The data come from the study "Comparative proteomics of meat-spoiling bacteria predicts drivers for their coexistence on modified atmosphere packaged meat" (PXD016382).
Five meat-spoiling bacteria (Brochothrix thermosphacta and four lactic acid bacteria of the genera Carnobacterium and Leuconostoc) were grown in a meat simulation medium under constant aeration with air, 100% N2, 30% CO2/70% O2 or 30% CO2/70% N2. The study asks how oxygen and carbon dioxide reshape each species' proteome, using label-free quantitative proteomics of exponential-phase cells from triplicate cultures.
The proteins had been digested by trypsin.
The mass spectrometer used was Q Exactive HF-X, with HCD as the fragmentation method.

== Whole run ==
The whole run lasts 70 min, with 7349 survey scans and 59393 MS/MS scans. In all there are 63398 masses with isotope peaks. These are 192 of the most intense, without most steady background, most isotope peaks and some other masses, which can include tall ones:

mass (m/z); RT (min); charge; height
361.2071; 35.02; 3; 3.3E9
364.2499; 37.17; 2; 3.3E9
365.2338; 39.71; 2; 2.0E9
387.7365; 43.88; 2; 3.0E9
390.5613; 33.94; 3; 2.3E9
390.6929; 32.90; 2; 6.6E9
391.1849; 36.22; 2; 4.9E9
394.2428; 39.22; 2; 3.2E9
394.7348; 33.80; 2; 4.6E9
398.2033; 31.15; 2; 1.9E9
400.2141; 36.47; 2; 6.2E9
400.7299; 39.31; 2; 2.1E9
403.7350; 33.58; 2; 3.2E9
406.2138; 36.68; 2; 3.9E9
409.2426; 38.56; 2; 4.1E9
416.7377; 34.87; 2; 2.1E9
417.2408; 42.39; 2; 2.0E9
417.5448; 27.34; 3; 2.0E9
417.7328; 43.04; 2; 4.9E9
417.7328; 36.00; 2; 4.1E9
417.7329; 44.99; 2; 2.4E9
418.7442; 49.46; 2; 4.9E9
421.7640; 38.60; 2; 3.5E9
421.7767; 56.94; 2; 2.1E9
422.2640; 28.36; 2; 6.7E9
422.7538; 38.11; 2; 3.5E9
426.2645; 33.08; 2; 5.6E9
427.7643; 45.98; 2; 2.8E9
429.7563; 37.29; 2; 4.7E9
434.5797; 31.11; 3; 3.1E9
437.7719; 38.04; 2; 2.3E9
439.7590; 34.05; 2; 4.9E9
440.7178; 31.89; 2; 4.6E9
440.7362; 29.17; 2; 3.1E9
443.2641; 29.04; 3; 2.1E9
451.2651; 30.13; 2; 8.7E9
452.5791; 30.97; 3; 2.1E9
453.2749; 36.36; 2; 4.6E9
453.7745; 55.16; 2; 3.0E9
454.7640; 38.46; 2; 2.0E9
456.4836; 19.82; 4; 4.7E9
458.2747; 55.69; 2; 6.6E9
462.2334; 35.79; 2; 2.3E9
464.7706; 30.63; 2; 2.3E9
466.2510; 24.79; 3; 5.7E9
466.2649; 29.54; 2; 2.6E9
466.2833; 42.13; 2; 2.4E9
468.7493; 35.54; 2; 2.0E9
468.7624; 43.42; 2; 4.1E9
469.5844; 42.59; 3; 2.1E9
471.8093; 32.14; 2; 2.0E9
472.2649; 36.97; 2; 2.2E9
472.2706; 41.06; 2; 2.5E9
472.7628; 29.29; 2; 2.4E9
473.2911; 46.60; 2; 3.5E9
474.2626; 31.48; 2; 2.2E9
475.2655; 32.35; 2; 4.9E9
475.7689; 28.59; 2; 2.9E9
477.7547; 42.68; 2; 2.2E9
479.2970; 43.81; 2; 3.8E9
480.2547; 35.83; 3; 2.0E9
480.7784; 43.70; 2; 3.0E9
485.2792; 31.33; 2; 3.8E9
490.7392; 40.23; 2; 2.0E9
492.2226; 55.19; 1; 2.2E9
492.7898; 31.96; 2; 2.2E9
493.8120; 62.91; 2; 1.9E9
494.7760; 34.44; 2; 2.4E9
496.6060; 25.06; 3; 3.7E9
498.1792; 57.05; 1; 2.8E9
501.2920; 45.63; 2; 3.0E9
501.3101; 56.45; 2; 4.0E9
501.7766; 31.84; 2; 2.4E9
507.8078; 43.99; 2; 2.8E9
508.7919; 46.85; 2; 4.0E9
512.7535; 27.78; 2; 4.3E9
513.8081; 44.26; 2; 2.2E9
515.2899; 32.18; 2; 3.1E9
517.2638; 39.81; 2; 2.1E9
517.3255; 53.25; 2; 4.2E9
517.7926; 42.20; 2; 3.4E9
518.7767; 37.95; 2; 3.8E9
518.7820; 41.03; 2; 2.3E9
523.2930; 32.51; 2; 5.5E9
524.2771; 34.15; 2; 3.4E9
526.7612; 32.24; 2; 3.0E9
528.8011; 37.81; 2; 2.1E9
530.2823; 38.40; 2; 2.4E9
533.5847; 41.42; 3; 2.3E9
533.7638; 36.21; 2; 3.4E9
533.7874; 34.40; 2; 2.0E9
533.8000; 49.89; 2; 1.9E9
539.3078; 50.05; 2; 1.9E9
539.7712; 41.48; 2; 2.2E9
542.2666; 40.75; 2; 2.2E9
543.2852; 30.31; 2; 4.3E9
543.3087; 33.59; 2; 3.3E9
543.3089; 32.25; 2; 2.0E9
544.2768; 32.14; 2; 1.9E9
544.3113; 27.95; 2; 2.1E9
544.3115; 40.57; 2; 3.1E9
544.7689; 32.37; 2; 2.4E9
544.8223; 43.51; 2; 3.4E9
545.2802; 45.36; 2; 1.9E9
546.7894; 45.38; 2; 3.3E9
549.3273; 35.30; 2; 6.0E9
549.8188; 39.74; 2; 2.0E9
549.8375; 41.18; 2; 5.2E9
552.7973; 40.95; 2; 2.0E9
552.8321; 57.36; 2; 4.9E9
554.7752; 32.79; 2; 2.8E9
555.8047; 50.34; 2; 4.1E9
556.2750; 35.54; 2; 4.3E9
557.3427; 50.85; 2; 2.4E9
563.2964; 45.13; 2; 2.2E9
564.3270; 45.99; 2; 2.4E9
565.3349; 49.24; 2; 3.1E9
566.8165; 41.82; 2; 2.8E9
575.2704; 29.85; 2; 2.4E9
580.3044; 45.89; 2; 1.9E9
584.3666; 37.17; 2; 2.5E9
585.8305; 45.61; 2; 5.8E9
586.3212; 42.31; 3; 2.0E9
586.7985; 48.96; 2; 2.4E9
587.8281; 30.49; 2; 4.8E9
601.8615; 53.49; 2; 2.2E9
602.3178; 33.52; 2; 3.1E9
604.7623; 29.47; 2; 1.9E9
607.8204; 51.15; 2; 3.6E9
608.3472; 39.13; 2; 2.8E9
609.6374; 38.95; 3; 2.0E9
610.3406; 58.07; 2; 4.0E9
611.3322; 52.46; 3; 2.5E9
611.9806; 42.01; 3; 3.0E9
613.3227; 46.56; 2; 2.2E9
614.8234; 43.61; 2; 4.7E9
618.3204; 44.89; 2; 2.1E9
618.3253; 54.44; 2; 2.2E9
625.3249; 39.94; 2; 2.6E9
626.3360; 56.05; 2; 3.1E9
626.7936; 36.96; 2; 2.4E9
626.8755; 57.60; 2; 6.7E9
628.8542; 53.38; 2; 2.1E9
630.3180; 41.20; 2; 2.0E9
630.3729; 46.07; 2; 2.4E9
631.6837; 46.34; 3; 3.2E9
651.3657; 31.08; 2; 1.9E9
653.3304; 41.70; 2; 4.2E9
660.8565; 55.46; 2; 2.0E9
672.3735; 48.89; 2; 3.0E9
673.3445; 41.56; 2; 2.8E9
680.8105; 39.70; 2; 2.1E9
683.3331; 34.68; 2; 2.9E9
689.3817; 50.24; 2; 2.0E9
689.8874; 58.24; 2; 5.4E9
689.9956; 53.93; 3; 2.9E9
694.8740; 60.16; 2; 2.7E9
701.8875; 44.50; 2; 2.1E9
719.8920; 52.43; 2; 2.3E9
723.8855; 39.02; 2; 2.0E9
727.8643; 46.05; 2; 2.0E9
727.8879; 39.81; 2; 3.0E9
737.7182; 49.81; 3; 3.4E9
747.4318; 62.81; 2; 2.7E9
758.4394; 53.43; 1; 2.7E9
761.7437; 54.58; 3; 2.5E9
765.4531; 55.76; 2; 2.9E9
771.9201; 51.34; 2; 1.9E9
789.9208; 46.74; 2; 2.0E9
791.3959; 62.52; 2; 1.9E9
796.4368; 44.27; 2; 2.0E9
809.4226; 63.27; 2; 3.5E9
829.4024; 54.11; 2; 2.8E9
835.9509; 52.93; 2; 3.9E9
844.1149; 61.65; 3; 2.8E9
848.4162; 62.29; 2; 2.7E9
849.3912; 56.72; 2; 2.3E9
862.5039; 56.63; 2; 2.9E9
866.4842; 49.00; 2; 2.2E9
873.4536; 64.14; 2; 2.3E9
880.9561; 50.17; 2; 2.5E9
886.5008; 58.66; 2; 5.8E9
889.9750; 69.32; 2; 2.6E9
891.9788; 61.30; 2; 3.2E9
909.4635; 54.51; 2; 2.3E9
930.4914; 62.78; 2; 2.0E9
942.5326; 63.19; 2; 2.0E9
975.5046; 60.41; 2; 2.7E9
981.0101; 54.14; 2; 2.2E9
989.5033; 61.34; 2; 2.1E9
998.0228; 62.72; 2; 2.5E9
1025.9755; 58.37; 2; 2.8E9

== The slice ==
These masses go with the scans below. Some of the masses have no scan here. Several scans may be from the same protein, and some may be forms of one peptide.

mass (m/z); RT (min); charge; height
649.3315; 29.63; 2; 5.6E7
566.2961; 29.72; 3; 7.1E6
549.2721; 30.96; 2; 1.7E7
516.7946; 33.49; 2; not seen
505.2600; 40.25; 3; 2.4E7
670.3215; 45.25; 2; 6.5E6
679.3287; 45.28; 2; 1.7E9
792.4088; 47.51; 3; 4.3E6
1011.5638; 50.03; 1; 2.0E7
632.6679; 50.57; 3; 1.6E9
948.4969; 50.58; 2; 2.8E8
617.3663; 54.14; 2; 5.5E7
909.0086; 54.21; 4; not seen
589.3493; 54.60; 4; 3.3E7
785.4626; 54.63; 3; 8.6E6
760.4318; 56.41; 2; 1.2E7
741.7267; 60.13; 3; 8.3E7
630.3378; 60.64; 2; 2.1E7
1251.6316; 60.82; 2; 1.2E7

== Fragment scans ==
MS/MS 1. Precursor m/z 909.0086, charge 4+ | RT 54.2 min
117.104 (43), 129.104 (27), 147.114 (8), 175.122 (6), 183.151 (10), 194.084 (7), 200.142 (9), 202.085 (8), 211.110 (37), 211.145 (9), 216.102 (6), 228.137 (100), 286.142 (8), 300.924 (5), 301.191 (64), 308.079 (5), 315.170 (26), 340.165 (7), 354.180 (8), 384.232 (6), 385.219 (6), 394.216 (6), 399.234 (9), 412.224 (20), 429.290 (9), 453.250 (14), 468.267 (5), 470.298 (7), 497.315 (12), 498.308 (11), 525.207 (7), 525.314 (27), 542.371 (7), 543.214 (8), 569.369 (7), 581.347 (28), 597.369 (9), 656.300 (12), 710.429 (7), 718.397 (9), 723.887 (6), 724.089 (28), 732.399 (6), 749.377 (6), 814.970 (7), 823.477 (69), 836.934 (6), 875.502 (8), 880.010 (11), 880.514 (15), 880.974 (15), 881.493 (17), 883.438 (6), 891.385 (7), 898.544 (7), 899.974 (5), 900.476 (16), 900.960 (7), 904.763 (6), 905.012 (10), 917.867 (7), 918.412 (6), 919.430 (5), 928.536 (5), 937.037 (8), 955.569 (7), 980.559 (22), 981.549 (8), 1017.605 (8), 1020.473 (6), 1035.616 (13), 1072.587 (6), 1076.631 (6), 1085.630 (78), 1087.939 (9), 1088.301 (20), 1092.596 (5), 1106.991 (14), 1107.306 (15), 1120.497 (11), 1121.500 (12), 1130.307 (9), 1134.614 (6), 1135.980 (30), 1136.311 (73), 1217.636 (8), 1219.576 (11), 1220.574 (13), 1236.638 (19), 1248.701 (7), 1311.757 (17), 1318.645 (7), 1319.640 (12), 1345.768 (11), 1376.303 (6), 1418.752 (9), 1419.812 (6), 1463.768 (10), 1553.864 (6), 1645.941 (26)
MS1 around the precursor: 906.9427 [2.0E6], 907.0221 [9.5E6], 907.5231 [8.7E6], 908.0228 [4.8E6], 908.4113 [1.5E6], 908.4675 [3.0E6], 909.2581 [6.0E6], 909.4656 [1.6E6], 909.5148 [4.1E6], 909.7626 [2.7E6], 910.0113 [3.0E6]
First choice: VQSGPDADIKPGNALPLSNIPEGTLIHNIELKPGK [highly likely]
What each peak is: 228.137 [b2] | 1085.630 [y20^2] | 823.477 [y15^2] | 301.191 [y3] | 211.110 [b2-17] | 724.089 [y20^3] | 129.104 [y1-18] | 315.170 [b3] | 1645.941 [y15] | 980.559 [y18^2] | 412.224 [PLSN internal] | 1311.757 [y25^2] | 880.514 [y16^2 isotope] | 880.974 [b18^2] | 453.250 [PGNAL internal] | 1035.616 [y9] | 880.010 [y16^2] | 1463.768 [b15] | 183.151 [LP-28 internal] | 905.012 [precursor-17^4 isotope] | 211.145 [LP internal] | 1087.939 [y31^3] | 200.142 [a2] | 429.290 [y4] | 202.085 [SN internal] | 147.114 [y1] | 937.037 [y17^2] | 1017.605 [y9-18] | 354.180 [b4-18] | 542.371 [y5] | 340.165 [PGNA internal] | 898.544 [y8] | 710.429 [y13^2] | 814.970 [y15-17^2] | 1076.631 [y20-18^2] | 904.763 [precursor-17^4] | 883.438 [b9] | 216.102 [QS internal] | 928.536 [y17-17^2]
Looks chimeric with: GLDIVVVTTAQNDEEGR, 2+, precursor 908.47. Ions: 175.122 [y1] | 286.142 [b3] | 597.369 [b6] | 1120.497 [y10] | 1219.576 [y11] | 1318.645 [y12]

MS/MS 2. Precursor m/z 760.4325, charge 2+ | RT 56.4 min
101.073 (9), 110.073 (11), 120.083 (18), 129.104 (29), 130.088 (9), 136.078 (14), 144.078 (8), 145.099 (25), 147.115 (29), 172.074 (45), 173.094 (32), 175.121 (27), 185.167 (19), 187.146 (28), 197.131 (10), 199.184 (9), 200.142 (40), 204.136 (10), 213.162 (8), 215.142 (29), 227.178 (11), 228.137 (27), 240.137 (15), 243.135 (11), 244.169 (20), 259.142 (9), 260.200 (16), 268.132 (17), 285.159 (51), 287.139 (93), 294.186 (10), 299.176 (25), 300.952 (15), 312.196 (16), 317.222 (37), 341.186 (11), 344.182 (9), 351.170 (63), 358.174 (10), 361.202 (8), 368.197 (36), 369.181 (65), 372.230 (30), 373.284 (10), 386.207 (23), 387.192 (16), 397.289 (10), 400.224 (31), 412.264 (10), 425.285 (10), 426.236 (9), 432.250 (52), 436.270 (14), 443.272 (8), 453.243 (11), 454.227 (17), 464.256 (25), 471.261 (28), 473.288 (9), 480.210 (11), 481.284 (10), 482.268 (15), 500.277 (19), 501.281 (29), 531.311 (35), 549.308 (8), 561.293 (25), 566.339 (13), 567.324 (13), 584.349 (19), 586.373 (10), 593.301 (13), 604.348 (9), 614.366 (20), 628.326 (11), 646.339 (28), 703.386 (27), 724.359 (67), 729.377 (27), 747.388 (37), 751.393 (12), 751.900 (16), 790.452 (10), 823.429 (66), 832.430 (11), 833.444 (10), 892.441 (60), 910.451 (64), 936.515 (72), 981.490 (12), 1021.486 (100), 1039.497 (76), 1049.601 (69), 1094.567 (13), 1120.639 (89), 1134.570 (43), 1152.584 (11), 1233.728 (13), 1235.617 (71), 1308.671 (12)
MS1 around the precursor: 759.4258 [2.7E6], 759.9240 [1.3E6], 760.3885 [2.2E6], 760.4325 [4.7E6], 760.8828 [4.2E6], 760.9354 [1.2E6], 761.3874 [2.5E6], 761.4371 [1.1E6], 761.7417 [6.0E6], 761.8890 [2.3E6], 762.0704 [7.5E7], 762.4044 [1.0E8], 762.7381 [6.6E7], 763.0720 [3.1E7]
First choice: TANIALLVYEDGIK [almost certain]
What each peak is: 287.139 [b3] | 1120.639 [y10] | 936.515 [y8] | 1049.601 [y9] | 724.359 [y6] | 823.429 [y7] | 432.250 [y4] | 317.222 [y3] | 173.094 [b2] | 400.224 [b4] | 372.230 [a4] | 147.115 [y1] | 129.104 [y1-18] | 471.261 [b5] | 561.293 [y5] | 145.099 [a2] | 299.176 [ANI internal] | 584.349 [b6] | 260.200 [y2] | 136.078 [Imm-Y] | 566.339 [b6-18] | 1233.728 [y11] | 567.324 [b6-17] | 397.289 [ALLV internal] | 412.264 [NIAL internal] | 130.088 [y1-17] | 259.142 [a3]

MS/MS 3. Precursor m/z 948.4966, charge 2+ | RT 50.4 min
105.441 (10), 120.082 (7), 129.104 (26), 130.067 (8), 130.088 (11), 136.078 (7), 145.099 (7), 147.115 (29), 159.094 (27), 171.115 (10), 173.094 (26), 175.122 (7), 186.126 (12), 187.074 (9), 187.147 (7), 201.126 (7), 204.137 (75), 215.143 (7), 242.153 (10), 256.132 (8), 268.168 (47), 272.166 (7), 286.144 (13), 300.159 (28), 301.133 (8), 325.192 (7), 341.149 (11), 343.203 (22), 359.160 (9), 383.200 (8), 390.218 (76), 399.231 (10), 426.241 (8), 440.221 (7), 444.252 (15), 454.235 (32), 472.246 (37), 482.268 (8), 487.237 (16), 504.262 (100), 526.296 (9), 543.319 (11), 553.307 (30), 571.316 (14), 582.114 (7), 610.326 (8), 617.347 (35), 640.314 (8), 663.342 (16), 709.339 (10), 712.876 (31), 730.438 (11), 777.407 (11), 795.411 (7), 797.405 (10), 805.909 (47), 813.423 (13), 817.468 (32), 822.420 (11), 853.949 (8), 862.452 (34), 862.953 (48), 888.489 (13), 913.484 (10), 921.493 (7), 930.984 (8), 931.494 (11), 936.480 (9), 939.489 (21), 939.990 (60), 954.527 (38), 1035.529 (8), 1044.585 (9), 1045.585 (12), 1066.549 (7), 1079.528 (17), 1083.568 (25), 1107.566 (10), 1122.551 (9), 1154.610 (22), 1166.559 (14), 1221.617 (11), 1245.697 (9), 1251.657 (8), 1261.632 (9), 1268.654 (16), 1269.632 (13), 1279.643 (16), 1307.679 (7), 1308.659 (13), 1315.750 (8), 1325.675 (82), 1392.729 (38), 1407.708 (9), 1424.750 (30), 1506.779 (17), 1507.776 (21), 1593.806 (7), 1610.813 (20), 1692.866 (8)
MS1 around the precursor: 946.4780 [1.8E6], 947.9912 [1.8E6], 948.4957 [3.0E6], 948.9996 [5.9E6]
First choice: ATIGEVGNAEHSLINWGK [almost certain]
What each peak is: 504.262 [y4] | 1325.675 [y12] | 390.218 [y3] | 204.137 [y2] | 939.990 [precursor-17^2] | 862.953 [y16^2 isotope] | 805.909 [y15^2] | 268.168 [b3-18] | 954.527 [y8] | 1392.729 [b14] | 472.246 [b5] | 617.347 [y5] | 862.452 [y16^2] | 817.468 [y7] | 454.235 [b5-18] | 712.876 [y13^2] | 553.307 [b6-18] | 1424.750 [y13] | 147.115 [y1] | 300.159 [IGE internal] | 159.094 [Imm-W] | 173.094 [b2] | 129.104 [y1-18] | 1083.568 [y9] | 1154.610 [y10] | 343.203 [b4] | 1507.776 [b15 isotope] | 939.489 [precursor-18^2] | 1610.813 [y15] | 1506.779 [b15] | 1079.528 [b11] | 663.342 [y12^2] | 487.237 [y4-17] | 1268.654 [y11] | 1279.643 [b13] | 444.252 [a5] | 571.316 [b6] | 1166.559 [b12] | 286.144 [GEV internal] | 1308.659 [y12-17] | 813.423 [b9] | 186.126 [y2-18] | 130.088 [y1-17] | 543.319 [a6] | 730.438 [y6] | 399.231 [IGEV internal] | 171.115 [IG internal] | 1407.708 [y13-17] | 1261.632 [b13-18] | 187.074 [GE internal] | 610.326 [b7-18] | 1692.866 [b16] | 301.133 [NW internal] | 272.166 [TIG internal] | 795.411 [b9-18] | 187.147 [TI-28 internal] | 145.099 [a2] | 215.143 [TI internal] | 201.126 [SL internal] | 1066.549 [y9-17] | 325.192 [b4-18]

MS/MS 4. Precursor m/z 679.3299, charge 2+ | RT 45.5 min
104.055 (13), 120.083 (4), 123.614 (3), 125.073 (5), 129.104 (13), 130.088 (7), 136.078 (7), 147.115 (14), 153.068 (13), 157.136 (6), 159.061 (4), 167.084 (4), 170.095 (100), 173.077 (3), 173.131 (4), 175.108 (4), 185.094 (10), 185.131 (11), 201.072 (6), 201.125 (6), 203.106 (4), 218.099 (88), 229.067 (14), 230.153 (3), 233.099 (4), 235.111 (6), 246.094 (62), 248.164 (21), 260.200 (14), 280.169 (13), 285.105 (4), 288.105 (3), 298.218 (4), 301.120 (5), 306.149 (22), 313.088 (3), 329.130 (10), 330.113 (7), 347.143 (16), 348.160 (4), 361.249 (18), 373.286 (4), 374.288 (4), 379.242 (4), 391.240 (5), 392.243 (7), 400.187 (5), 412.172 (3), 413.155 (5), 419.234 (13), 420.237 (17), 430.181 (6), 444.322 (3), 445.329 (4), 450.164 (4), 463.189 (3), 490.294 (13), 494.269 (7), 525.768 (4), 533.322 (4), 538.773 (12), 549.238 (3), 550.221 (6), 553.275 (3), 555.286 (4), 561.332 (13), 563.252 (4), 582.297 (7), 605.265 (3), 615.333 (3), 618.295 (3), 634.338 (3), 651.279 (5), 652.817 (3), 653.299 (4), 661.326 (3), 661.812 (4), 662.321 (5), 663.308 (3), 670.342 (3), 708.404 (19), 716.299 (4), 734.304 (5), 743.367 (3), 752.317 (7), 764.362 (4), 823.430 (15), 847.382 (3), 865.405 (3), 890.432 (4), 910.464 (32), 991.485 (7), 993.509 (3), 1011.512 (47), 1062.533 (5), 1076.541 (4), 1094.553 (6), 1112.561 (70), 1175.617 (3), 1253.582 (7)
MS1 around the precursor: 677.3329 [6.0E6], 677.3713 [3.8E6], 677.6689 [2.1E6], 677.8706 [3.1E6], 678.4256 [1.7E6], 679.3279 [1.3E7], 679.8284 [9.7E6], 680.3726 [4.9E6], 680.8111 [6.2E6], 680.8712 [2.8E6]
First choice: NMTTSDFAEITK [almost certain]
What each peak is: 218.099 [a2] | 1112.561 [y10] | 246.094 [b2] | 1011.512 [y9] | 910.464 [y8] | 248.164 [y2] | 708.404 [y6] | 361.249 [y3] | 347.143 [b3] | 823.430 [y7] | 147.115 [y1] | 229.067 [b2-17] | 490.294 [y4] | 104.055 [Imm-M] | 561.332 [y5] | 129.104 [y1-18] | 185.094 [TT-18 internal] | 329.130 [b3-18] | 130.088 [y1-17] | 330.113 [b3-17] | 430.181 [b4-18] | 1094.553 [y10-18] | 233.099 [MT internal] | 120.083 [Imm-F] | 348.160 [FAE internal] | 203.106 [TT internal] | 993.509 [y9-18] | 463.189 [DFAE internal] | 230.153 [y2-18]

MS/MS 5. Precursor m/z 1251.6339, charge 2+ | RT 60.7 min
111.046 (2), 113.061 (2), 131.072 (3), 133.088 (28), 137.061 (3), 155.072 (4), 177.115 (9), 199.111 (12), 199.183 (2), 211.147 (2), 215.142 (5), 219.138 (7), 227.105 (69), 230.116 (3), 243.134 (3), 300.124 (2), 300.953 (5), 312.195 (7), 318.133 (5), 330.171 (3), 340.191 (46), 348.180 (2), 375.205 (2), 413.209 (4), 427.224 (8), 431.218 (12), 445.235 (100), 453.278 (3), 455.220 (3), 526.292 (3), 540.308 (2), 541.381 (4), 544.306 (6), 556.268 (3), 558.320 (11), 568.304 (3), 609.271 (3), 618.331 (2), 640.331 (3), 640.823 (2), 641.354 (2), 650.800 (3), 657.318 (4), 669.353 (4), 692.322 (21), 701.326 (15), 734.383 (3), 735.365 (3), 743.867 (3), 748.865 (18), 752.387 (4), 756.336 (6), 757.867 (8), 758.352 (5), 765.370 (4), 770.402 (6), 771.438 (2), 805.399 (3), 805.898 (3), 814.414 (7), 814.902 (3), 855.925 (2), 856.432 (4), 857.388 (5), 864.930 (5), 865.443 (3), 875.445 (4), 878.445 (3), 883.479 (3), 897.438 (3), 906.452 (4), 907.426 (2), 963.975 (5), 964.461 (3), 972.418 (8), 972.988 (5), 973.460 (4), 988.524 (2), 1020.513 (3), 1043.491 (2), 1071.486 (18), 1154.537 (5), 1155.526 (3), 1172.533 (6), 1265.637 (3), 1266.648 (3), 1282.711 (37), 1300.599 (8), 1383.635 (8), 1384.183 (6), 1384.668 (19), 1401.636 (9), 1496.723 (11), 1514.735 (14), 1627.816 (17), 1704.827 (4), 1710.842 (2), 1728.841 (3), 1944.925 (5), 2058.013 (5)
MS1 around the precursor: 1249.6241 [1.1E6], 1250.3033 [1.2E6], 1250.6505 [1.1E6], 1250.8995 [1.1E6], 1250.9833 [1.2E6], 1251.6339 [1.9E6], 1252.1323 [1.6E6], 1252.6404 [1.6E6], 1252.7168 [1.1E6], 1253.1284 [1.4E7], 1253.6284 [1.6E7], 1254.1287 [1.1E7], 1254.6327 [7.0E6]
First choice: INEDHFTDVTQTIITTDLPEIS [almost certain]
What each peak is: 445.235 [y4] | 227.105 [PE internal] | 340.191 [LPE internal] | 692.322 [b12-18^2] | 748.865 [b13-18^2] | 1071.486 [b9] | 1627.816 [b14] | 701.326 [b12^2] | 1514.735 [b13] | 431.218 [ITTD internal] | 199.111 [PE-28 internal] | 558.320 [y5] | 1496.723 [b13-18] | 1401.636 [b12] | 1383.635 [b12-18] | 427.224 [y4-18] | 972.418 [b8] | 1300.599 [b11] | 757.867 [b13^2] | 814.414 [b14^2] | 219.138 [y2] | 756.336 [b6] | 1172.533 [b10] | 318.133 [TTD internal] | 215.142 [TI internal] | 1154.537 [b10-18] | 972.988 [b17^2] | 963.975 [b17-18^2] | 864.930 [b15^2] | 1944.925 [b17] | 2058.013 [b18] | 857.388 [b7] | 875.445 [y8] | 906.452 [b16-18^2] | 856.432 [b15-17^2] | 330.171 [y3-18] | 609.271 [b5] | 805.898 [b14-17^2] | 230.116 [TQ internal] | 243.134 [EI internal] | 453.278 [LPEI internal] | 650.800 [b11^2] | 805.399 [b14-18^2] | 455.220 [DLPE internal] | 964.461 [b17-17^2] | 1155.526 [b10-17] | 1020.513 [b18-18^2] | 1728.841 [b15] | 1710.842 [b15-18] | 211.147 [LP internal] | 988.524 [y9] | 855.925 [b15-18^2] | 540.308 [y5-18] | 300.124 [TTD-18 internal] | 1043.491 [a9] | 348.180 [y3]

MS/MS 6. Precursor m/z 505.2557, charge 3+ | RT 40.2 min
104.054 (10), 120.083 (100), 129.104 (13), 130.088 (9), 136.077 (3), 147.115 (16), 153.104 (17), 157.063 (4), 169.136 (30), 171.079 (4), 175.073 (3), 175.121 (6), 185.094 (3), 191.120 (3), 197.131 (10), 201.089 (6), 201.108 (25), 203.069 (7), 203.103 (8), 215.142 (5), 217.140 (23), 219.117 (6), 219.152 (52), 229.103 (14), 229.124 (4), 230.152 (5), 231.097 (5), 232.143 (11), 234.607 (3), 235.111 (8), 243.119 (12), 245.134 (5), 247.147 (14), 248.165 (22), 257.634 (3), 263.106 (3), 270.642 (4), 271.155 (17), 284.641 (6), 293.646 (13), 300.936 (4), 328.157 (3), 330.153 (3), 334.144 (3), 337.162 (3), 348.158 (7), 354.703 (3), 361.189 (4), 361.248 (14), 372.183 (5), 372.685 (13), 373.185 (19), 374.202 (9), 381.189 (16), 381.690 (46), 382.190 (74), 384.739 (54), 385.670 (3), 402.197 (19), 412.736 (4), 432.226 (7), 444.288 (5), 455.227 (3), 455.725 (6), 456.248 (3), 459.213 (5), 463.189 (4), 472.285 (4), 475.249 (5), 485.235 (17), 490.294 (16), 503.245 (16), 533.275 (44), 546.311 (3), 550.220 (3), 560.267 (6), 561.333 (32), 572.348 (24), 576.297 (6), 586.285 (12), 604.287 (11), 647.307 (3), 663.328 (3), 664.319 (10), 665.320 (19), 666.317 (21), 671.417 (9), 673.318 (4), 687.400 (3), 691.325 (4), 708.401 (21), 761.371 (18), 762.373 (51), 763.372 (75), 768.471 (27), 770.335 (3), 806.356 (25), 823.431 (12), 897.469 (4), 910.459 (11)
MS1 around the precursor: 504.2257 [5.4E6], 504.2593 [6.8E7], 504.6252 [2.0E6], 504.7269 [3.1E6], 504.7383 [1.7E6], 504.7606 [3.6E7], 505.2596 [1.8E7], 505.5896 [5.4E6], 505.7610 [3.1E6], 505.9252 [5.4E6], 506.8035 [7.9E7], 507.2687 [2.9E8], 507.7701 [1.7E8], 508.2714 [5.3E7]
Compared with scan 4, this peptide measures about 156.10 Da heavier. Shared peaks include that scan's y1, y2, y3, y4, y5, y6, y7 and y8. Moved by the same mass: scan 4's b2 to 402.197 (b3 here), b3 to 503.245 (b4 here).
First choice: RNMTTSDFAEITK [almost certain]
What each peak is: 120.083 [Imm-F] | 561.333 [y5] | 806.356 [b7] | 248.165 [y2] | 708.401 [y6] | 402.197 [b3] | 271.155 [b2] | 485.235 [b4-18] | 147.115 [y1] | 503.245 [b4] | 490.294 [y4] | 361.248 [y3] | 293.646 [b5-18^2] | 129.104 [y1-18] | 823.431 [y7] | 243.119 [b4-18^2] | 586.285 [b5-18] | 910.459 [y8] | 604.287 [b5] | 104.054 [Imm-M] | 130.088 [y1-17] | 374.202 [a3] | 348.158 [FAE internal] | 576.297 [a5] | 455.725 [y8^2] | 475.249 [a4] | 230.152 [y2-18] | 463.189 [DFAE internal] | 472.285 [y4-18] | 691.325 [b6] | 673.318 [b6-18] | 136.077 [b2^2] | 354.703 [y6^2] | 334.144 [DFA internal] | 337.162 [b6-18^2] | 663.328 [a6]
Looks chimeric with: VFPMTAEGR, 2+, precursor 504.26. Ions: 175.121 [y1] | 232.143 [y2] | 247.147 [b2] | 361.189 [y3] | 432.226 [y4] | 533.275 [y5] | 664.319 [y6] | 761.371 [y7]

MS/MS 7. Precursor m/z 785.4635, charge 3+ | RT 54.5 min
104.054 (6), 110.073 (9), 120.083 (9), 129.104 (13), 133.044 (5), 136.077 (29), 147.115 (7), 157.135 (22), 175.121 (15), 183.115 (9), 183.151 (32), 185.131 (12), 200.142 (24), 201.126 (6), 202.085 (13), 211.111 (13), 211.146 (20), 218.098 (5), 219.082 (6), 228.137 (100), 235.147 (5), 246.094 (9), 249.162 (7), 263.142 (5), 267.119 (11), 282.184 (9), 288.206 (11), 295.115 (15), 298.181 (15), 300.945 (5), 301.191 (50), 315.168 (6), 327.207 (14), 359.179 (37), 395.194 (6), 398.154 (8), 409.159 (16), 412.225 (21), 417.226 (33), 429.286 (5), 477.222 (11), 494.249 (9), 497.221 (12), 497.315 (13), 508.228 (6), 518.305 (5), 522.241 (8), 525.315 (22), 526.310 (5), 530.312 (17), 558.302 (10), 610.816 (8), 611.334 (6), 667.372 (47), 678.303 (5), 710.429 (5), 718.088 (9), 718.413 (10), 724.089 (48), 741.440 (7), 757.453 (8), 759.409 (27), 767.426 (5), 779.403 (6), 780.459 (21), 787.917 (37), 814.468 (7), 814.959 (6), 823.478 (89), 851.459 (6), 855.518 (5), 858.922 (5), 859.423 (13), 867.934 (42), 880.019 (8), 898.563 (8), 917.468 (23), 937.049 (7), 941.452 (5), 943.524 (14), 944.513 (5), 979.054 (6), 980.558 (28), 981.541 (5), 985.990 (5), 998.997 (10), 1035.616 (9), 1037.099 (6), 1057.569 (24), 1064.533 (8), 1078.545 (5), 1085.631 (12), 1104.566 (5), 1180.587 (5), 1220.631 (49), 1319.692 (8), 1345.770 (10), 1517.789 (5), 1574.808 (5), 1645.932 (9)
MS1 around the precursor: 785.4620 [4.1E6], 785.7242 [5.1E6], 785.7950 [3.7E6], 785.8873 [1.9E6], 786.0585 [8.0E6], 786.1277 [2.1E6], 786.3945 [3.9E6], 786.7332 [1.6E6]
Against scan 1, this peptide measures about 1278.64 Da lighter. Shared peaks include scan 1's y13^2, y15, y15^2, y16^2, y17^2, y18^2, y20^2 and y20^3. Shifted by that mass: that scan's b15 to 185.131 (b2 here).
First choice: ALPLSNIPEGTLIHNIELKPGK [almost certain]
What each peak is: 823.478 [y15^2] | 301.191 [y3] | 724.089 [y20^3] | 980.558 [y18^2] | 157.135 [a2] | 412.225 [PLSN internal] | 298.181 [PLS internal] | 327.207 [y6-18^2] | 129.104 [y1-18] | 185.131 [b2] | 1085.631 [y20^2] | 110.073 [Imm-H] | 1035.616 [y9] | 1645.932 [y15] | 282.184 [b3] | 880.019 [y16^2] | 147.115 [y1] | 814.468 [y15-18^2] | 937.049 [y17^2] | 1037.099 [y19^2] | 315.168 [LSN internal] | 814.959 [y15-17^2] | 518.305 [y9^2] | 710.429 [y13^2] | 429.286 [y4]

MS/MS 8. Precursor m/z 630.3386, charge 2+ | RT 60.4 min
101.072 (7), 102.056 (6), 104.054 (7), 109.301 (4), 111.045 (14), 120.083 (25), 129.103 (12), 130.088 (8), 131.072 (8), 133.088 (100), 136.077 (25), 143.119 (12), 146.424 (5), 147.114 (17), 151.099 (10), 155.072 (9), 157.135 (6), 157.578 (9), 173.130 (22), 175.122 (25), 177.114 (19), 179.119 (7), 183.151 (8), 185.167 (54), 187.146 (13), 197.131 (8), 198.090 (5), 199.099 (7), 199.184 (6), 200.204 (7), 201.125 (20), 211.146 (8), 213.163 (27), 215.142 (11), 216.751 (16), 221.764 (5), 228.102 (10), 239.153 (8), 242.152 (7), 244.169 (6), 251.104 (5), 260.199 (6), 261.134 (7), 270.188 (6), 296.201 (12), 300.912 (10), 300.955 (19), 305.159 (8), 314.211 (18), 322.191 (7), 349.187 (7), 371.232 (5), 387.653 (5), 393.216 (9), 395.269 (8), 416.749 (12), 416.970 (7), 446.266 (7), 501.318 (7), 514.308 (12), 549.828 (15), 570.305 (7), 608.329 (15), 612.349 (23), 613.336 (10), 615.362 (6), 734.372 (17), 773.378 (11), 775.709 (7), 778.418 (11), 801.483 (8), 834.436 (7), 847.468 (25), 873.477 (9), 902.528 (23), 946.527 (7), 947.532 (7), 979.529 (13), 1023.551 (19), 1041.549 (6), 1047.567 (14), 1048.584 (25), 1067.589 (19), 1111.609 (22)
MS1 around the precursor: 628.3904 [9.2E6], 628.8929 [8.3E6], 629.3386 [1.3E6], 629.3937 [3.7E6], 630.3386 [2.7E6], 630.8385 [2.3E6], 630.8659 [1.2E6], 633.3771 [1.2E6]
First choice: no confident match

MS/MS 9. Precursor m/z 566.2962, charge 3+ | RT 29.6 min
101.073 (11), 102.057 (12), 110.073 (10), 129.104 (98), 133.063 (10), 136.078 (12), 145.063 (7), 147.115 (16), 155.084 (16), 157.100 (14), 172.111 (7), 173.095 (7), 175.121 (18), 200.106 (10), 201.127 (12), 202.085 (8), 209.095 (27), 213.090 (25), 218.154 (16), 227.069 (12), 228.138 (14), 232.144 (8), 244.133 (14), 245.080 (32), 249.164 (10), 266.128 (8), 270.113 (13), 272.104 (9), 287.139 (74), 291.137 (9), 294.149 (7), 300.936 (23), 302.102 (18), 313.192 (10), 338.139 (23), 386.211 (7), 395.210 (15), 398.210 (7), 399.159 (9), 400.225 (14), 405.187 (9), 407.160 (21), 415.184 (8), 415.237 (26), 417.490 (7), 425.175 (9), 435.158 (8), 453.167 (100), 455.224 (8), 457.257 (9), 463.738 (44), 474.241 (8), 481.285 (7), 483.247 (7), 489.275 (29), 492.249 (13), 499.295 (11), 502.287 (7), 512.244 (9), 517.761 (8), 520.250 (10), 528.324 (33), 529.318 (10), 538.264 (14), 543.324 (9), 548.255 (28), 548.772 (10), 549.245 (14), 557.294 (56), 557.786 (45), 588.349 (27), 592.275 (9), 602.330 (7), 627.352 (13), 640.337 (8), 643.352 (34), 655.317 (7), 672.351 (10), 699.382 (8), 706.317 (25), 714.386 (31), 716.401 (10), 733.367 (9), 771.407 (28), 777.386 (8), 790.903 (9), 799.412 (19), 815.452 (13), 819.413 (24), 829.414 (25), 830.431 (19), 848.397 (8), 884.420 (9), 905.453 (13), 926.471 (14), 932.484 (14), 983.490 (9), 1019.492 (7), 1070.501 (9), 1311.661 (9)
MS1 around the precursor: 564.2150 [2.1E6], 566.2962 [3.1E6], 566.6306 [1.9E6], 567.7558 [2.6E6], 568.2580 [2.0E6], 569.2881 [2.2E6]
First choice: VGDKVQSGPDADIKPGN [almost certain]
What each peak is: 129.104 [a2] | 287.139 [y3] | 463.738 [y9^2] | 643.352 [y6] | 528.324 [y5] | 714.386 [b7] | 771.407 [b8] | 415.237 [y4] | 829.414 [y8] | 799.412 [y16^2] | 302.102 [DAD internal] | 400.225 [b4] | 244.133 [a3] | 157.100 [b2] | 926.471 [y9] | 270.113 [y3-17] | 627.352 [b6] | 492.249 [b10^2] | 499.295 [b5] | 101.073 [Imm-Q] | 133.063 [y1] | 790.903 [y16-17^2] | 512.244 [PDADI internal] | 983.490 [b10] | 399.159 [PDAD internal] | 455.224 [y9-17^2] | 640.337 [y13-18^2] | 398.210 [y4-17] | 481.285 [b5-18] | 483.247 [b10-18^2] | 386.211 [b8^2]

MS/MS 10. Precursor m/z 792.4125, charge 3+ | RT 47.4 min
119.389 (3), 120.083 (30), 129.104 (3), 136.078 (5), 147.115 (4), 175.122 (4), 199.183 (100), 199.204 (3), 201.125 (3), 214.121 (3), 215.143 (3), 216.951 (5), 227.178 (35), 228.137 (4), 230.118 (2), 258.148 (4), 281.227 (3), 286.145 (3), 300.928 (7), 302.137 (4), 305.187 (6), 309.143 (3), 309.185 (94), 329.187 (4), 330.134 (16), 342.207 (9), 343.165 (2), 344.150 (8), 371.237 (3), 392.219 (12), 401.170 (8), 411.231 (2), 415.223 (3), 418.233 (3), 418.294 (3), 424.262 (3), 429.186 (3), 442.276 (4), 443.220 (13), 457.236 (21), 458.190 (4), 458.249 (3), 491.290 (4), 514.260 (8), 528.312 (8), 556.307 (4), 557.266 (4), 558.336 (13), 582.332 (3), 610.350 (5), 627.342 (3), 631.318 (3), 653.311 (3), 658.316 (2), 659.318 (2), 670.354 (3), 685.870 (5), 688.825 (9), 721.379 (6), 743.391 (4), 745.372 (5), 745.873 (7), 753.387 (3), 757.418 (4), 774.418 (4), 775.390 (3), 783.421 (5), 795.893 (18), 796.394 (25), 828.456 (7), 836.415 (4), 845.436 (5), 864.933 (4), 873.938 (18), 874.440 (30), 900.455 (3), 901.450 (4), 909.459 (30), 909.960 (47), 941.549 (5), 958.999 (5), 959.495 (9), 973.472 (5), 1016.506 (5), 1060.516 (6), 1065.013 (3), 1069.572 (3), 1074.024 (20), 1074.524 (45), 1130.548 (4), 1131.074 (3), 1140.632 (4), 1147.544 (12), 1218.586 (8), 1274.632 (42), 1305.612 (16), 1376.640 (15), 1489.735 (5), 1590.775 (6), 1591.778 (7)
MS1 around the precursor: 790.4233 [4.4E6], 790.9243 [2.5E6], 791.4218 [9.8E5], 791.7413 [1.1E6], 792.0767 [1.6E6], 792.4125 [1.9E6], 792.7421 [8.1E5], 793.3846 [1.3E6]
First choice: none found

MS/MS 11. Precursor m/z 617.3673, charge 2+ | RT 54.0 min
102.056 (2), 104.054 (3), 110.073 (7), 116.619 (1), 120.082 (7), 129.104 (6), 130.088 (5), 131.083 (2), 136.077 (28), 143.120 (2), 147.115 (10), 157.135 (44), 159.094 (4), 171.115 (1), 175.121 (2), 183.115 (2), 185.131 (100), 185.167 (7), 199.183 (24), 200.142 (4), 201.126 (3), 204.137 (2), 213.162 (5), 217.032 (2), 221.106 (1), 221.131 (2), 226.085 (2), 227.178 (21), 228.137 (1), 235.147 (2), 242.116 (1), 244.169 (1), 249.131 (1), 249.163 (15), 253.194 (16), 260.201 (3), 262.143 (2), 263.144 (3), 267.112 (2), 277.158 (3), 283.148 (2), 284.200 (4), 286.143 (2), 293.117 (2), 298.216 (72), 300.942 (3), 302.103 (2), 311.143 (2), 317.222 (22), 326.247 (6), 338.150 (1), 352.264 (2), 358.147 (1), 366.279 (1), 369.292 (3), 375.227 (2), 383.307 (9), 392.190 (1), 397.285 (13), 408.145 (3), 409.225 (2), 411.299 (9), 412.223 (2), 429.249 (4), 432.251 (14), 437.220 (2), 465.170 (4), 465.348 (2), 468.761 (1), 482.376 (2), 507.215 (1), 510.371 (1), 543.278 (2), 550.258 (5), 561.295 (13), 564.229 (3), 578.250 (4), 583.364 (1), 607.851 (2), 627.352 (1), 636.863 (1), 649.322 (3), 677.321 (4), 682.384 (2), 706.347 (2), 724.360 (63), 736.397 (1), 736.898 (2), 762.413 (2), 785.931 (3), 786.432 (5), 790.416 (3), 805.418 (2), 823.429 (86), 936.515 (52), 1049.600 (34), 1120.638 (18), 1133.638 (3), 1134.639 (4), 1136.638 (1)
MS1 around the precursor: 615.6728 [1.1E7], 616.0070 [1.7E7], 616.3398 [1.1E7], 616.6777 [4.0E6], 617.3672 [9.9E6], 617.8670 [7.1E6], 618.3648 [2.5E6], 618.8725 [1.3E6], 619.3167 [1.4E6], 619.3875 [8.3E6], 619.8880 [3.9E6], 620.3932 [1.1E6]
Relative to scan 2, the neutral mass is about 286.13 Da lighter. Shared peaks include scan 2's y3, y4, y5, y6, y7, y8, y9 and y10. Shifted by that mass: that scan's b5 to 185.131 (b2 here), b6 to 298.216 (b3 here).
First choice: IALLVYEDGIK [almost certain]
What each peak is: 185.131 [b2] | 823.429 [y7] | 298.216 [b3] | 724.360 [y6] | 936.515 [y8] | 157.135 [a2] | 1049.600 [y9] | 136.077 [Imm-Y] | 199.183 [LL-28 internal] | 317.222 [y3] | 227.178 [LL internal] | 1120.638 [y10] | 432.251 [y4] | 561.295 [y5] | 397.285 [ALLV internal] | 147.115 [y1] | 411.299 [b4] | 383.307 [a4] | 185.167 [LV-28 internal] | 129.104 [y1-18] | 326.247 [LLV internal] | 213.162 [LV internal] | 130.088 [y1-17] | 465.170 [YEDG internal] | 260.201 [y2] | 408.145 [YED internal] | 263.144 [VY internal] | 293.117 [YE internal] | 143.120 [GI-28 internal] | 805.418 [y7-18] | 302.103 [EDG internal] | 286.143 [DGI internal] | 235.147 [VY-28 internal] | 412.223 [y7^2] | 706.347 [y6-18] | 543.278 [y5-18] | 102.056 [Imm-E] | 482.376 [a5] | 171.115 [GI internal] | 510.371 [b5] | 468.761 [y8^2] | 507.215 [VYED internal]

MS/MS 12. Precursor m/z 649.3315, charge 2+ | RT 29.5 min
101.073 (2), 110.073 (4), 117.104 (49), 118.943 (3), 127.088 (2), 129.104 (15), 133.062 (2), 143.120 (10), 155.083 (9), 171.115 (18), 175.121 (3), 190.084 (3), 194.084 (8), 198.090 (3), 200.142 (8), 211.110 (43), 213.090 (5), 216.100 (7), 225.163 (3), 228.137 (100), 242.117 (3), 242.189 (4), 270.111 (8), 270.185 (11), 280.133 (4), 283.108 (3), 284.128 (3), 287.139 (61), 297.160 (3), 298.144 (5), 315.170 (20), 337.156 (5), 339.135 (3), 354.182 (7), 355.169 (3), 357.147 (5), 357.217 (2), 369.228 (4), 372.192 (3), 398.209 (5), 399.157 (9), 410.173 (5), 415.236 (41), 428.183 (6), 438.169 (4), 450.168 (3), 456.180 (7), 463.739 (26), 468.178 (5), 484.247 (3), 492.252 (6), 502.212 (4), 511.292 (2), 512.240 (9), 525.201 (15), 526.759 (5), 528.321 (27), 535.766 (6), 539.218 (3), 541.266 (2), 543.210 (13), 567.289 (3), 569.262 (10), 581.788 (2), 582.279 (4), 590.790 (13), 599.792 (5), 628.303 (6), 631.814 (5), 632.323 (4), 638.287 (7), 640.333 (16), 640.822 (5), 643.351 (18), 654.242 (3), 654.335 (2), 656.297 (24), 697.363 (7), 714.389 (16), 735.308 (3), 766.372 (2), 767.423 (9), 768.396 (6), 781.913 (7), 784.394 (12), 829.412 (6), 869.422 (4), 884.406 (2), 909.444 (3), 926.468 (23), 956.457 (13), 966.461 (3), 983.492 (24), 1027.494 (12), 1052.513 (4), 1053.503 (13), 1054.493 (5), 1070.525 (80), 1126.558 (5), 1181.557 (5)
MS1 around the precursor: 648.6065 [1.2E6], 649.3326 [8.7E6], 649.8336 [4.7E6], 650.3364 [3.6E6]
Relative to scan 9, this peptide measures about 399.22 Da lighter. The peaks in common include scan 9's y1, y3, y4, y5, y6, y8, y9 and y9^2. Moved by the same mass, divided by the ion's charge: that scan's b6 to 228.137 (b2 here), b7 to 315.170 (b3 here), b8 to 372.192 (b4 here), y16^2 to 599.792 (y12^2 here).
First choice: VQSGPDADIKPGN [almost certain]
What each peak is: 228.137 [b2] | 1070.525 [y11] | 287.139 [y3] | 211.110 [b2-17] | 415.236 [y4] | 528.321 [y5] | 463.739 [y9^2] | 983.492 [y10] | 926.468 [y9] | 315.170 [b3] | 643.351 [y6] | 714.389 [y7] | 1053.503 [y11-17] | 590.790 [y12-18^2] | 155.083 [GP internal] | 512.240 [PDADI internal] | 399.157 [PDAD internal] | 200.142 [a2] | 270.111 [y3-17] | 638.287 [b7-17] | 354.182 [b4-18] | 216.100 [QS internal] | 697.363 [y7-17] | 492.252 [y10^2] | 829.412 [y8] | 535.766 [y11^2] | 213.090 [PD internal] | 357.147 [SGPD internal] | 1181.557 [y12-17] | 640.822 [precursor-17^2] | 298.144 [b3-17] | 398.209 [y4-17] | 599.792 [y12^2] | 526.759 [y11-18^2] | 1052.513 [y11-18] | 242.189 [IK internal] | 297.160 [b3-18] | 242.117 [SGP internal] | 909.444 [y9-17] | 966.461 [y10-17] | 284.128 [PDA internal] | 355.169 [b4-17] | 190.084 [y2] | 198.090 [QS-18 internal] | 372.192 [b4] | 101.073 [Imm-Q] | 133.062 [y1] | 357.217 [DIK internal] | 511.292 [y5-17] | 127.088 [GP-28 internal]

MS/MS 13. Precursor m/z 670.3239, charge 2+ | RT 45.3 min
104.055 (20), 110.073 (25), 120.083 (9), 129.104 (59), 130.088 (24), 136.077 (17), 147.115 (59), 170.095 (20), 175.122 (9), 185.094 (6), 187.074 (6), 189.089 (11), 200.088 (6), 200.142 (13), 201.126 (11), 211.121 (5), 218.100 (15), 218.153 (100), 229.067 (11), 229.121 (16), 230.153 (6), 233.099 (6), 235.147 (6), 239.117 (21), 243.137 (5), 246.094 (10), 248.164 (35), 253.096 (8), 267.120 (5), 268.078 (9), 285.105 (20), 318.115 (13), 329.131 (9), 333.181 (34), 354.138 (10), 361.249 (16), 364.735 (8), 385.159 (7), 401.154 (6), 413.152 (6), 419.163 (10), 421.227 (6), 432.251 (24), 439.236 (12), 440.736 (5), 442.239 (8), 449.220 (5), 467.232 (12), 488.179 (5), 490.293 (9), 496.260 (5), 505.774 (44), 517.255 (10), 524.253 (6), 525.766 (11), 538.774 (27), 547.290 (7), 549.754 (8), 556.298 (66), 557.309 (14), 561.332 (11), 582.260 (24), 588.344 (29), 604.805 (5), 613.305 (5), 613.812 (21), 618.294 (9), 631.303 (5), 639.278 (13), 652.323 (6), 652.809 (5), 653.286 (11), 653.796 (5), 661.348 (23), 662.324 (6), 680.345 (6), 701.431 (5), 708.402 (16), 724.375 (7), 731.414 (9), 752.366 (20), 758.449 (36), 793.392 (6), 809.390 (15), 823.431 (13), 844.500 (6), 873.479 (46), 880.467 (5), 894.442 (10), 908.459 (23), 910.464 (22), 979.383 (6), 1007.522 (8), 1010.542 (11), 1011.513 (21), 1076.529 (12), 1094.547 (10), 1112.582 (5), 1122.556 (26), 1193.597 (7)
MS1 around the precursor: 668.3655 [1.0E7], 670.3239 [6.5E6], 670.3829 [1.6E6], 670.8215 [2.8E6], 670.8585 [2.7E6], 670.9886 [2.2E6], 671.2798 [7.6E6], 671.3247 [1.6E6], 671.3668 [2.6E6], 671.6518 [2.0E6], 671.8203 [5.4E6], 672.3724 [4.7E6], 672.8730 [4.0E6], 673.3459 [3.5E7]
Against scan 4, this peptide measures about 18.01 Da lighter. Recurring here: scan 4's y2, y3, y4, y5, y6, y7, y8 and y9. Moved by the same mass: scan 4's b3 to 329.131, y10 to 1094.547.
First choice: NMT[Dehydrated]TSDFAEITK [highly likely]
What each peak is: 129.104 [y1-18] | 147.115 [y1] | 248.164 [y2] | 538.774 [y10-18^2] | 130.088 [y1-17] | 910.464 [y8] | 1011.513 [y9] | 104.055 [Imm-M] | 361.249 [y3] | 708.402 [y6] | 218.100 [a2] | 823.431 [y7] | 229.067 [b2-17] | 561.332 [y5] | 246.094 [b2] | 1094.547 [y10] | 329.131 [b3] | 490.293 [y4] | 120.083 [Imm-F] | 230.153 [y2-18] | 413.152 [b4-17] | 613.305 [y11^2]

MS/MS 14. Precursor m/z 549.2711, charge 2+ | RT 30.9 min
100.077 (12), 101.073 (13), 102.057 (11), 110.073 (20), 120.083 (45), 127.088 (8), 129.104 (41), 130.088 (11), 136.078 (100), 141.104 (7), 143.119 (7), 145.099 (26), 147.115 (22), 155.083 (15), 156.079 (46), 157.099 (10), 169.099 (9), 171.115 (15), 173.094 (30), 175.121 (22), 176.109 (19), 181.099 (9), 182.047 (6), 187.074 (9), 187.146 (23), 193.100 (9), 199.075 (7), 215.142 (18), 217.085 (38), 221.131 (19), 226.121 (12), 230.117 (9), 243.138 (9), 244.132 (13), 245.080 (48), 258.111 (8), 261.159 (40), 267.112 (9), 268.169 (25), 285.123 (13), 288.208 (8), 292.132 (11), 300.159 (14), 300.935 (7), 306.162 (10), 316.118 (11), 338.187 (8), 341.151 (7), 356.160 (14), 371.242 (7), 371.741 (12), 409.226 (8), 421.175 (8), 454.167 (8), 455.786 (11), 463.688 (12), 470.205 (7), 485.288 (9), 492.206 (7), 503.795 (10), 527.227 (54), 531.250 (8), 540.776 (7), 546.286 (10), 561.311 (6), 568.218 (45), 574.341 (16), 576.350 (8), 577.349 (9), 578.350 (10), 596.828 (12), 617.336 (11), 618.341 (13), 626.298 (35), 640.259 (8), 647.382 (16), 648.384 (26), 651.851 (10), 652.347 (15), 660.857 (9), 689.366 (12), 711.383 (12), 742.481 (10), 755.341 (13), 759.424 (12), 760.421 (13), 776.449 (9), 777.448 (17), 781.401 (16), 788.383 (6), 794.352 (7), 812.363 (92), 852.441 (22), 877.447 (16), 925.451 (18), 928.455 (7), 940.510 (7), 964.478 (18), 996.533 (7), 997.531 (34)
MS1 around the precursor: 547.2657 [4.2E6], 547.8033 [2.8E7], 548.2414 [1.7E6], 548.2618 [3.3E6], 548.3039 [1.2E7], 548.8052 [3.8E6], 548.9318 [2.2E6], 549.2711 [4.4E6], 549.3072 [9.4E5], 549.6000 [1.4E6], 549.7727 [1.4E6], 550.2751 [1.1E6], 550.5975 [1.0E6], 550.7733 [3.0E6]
Against scan 3, the neutral mass is about 798.45 Da lighter. Recurring here: scan 3's b2. Moved by the same mass: scan 3's y8 to 156.079 (y1 here), y9 to 285.123 (y2 here), y10 to 356.160 (y3 here), y11 to 470.205 (y4 here), y12 to 527.227 (y5 here).
First choice: ATIGEVGNAEH [almost certain]
What each peak is: 812.363 [y8] | 527.227 [y5] | 156.079 [y1] | 626.298 [y6] | 173.094 [b2] | 145.099 [a2] | 268.169 [b3-18] | 110.073 [Imm-H] | 925.451 [y9] | 155.083 [b2-18] | 300.159 [IGE internal] | 356.160 [y3] | 755.341 [y7] | 285.123 [y2] | 102.057 [Imm-E] | 267.112 [y2-18] | 470.205 [y4] | 794.352 [y8-18]

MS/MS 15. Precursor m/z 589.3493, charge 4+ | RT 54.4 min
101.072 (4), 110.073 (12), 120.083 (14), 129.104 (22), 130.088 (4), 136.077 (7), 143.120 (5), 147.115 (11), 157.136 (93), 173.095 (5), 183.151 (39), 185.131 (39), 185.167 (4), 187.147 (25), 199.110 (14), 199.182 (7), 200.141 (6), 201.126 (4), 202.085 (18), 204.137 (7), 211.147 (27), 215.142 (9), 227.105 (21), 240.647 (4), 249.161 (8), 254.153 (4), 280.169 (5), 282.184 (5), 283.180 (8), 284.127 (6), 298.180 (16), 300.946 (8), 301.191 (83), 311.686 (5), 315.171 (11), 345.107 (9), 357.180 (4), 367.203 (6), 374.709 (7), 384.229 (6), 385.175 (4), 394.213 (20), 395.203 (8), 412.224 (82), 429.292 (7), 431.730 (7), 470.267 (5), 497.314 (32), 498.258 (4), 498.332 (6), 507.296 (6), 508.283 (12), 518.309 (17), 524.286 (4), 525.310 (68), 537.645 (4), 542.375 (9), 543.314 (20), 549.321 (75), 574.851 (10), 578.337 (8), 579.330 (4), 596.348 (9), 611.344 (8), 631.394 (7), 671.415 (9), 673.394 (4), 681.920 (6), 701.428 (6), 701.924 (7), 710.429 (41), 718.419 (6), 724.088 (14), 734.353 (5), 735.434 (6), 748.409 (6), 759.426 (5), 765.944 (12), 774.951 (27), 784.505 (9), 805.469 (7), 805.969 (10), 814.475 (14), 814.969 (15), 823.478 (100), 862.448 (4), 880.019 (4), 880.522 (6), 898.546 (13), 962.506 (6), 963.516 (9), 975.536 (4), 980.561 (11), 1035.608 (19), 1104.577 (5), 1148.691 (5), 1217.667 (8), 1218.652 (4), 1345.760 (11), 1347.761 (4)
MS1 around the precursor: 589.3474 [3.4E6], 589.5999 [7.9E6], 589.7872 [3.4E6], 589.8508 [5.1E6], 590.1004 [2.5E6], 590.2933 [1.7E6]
The same neutral mass as scan 7, at another charge and at about the same time. Recurring here: that scan's y4, y9, y9^2, y13^2, y15^2, y16^2, y18^2 and y20^3.
First choice: ALPLSNIPEGTLIHNIELKPGK [almost certain]
What each peak is: 823.478 [y15^2] | 157.136 [a2] | 301.191 [y3] | 412.224 [PLSN internal] | 549.321 [y15^3] | 525.310 [PLSNI internal] | 710.429 [y13^2] | 183.151 [LP-28 internal] | 185.131 [b2] | 774.951 [y14^2] | 211.147 [LP internal] | 187.147 [TL-28 internal] | 129.104 [y1-18] | 227.105 [PE internal] | 543.314 [y20^4] | 1035.608 [y9] | 202.085 [SN internal] | 518.309 [y9^2] | 298.180 [PLS internal] | 814.969 [y15-17^2] | 199.110 [PE-28 internal] | 724.088 [y20^3] | 814.475 [y15-18^2] | 898.546 [y8] | 110.073 [Imm-H] | 765.944 [y14-18^2] | 980.561 [y18^2] | 315.171 [LSN internal] | 147.115 [y1] | 574.851 [y10^2] | 215.142 [TL internal] | 542.375 [y5] | 596.348 [b6] | 671.415 [y6] | 784.505 [y7] | 283.180 [y3-18] | 578.337 [b6-18] | 611.344 [PEGTLI internal] | 429.292 [y4] | 204.137 [y2] | 701.924 [y13-18^2 isotope] | 631.394 [y11^2] | 284.127 [PEG internal] | 681.920 [y12^2] | 701.428 [y13-18^2] | 880.522 [y16^2 isotope] | 282.184 [b3] | 470.267 [NIEL internal] | 1148.691 [y10] | 280.169 [PLS-18 internal] | 975.536 [b10-17] | 880.019 [y16^2] | 357.180 [NIE internal] | 201.126 [LS internal] | 130.088 [y1-17] | 385.175 [PEGT internal]

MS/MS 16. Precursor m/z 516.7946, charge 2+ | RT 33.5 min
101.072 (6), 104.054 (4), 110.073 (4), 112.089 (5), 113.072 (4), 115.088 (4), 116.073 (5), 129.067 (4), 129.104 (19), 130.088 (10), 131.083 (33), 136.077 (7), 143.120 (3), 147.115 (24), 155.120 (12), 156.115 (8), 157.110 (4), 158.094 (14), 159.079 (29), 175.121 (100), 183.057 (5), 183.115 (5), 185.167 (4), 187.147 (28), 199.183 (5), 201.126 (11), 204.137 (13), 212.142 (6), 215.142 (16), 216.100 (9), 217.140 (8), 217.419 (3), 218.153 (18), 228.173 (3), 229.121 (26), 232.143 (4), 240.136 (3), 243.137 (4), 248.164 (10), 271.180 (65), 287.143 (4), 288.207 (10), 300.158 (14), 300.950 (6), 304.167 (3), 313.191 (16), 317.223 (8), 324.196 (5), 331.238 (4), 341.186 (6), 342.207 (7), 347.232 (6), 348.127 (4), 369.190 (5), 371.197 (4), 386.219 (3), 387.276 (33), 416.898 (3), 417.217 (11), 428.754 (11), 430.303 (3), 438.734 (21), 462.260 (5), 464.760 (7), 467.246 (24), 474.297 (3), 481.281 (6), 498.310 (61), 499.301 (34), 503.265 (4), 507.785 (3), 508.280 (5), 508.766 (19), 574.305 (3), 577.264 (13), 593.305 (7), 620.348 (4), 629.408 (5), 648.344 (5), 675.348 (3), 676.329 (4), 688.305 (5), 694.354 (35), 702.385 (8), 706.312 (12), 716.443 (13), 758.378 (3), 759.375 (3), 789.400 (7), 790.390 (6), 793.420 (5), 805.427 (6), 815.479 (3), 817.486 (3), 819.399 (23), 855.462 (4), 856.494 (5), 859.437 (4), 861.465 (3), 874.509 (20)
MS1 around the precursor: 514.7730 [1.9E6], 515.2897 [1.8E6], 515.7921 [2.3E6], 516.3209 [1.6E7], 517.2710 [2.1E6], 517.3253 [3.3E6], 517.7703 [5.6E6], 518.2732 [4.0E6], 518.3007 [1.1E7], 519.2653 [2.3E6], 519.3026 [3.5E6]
First choice: SAGTSAQILGK [almost certain]
What each peak is: 131.083 [a2] | 159.079 [b2] | 147.115 [y1] | 874.509 [y9] | 129.104 [y1-18] | 716.443 [y7] | 204.137 [y2] | 428.754 [y9-18^2] | 130.088 [y1-17] | 216.100 [b3] | 317.223 [y3] | 464.760 [y10-17^2] | 101.072 [Imm-Q] | 856.494 [y9-18] | 508.280 [precursor-17^2] | 629.408 [y6] | 430.303 [y4] | 817.486 [y8] | 507.785 [precursor-18^2]

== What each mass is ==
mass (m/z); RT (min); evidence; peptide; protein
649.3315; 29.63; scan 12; VQSGPDADIKPGN; rplB
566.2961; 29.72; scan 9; VGDKVQSGPDADIKPGN; rplB
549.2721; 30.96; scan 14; ATIGEVGNAEH; rplB
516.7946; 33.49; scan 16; SAGTSAQILGK; rplB
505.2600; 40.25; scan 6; RNMTTSDFAEITK; rplB
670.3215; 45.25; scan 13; NMT[Dehydrated]TSDFAEITK; rplB
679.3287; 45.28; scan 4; NMTTSDFAEITK; rplB
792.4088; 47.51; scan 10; unknown; -
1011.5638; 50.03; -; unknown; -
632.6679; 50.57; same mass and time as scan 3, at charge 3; ATIGEVGNAEHSLINWGK; rplB
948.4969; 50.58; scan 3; ATIGEVGNAEHSLINWGK; rplB
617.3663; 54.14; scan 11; IALLVYEDGIK; rplB
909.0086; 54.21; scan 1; VQSGPDADIKPGNALPLSNIPEGTLIHNIELKPGK; rplB
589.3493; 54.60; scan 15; ALPLSNIPEGTLIHNIELKPGK; rplB
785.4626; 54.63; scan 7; ALPLSNIPEGTLIHNIELKPGK; rplB
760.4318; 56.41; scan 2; TANIALLVYEDGIK; rplB
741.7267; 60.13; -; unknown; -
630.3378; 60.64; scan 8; unknown; -
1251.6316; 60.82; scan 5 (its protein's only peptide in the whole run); INEDHFTDVTQTIITTDLPEIS; Helix-turn-helix transcriptional regulator (A0A9Q3SW17) (rests on one peptide)

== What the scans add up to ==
- Scans 1, 2, 3, 4, 6, 7, 9, 11, 12, 13, 14, 15 and 16: 11 peptides of Large ribosomal subunit protein uL2 (rplB, A0A9Q3SXY1). These scans cover residues 14-26, 88-101, 112-150, 157-167 and 190-207 of its 277 residues.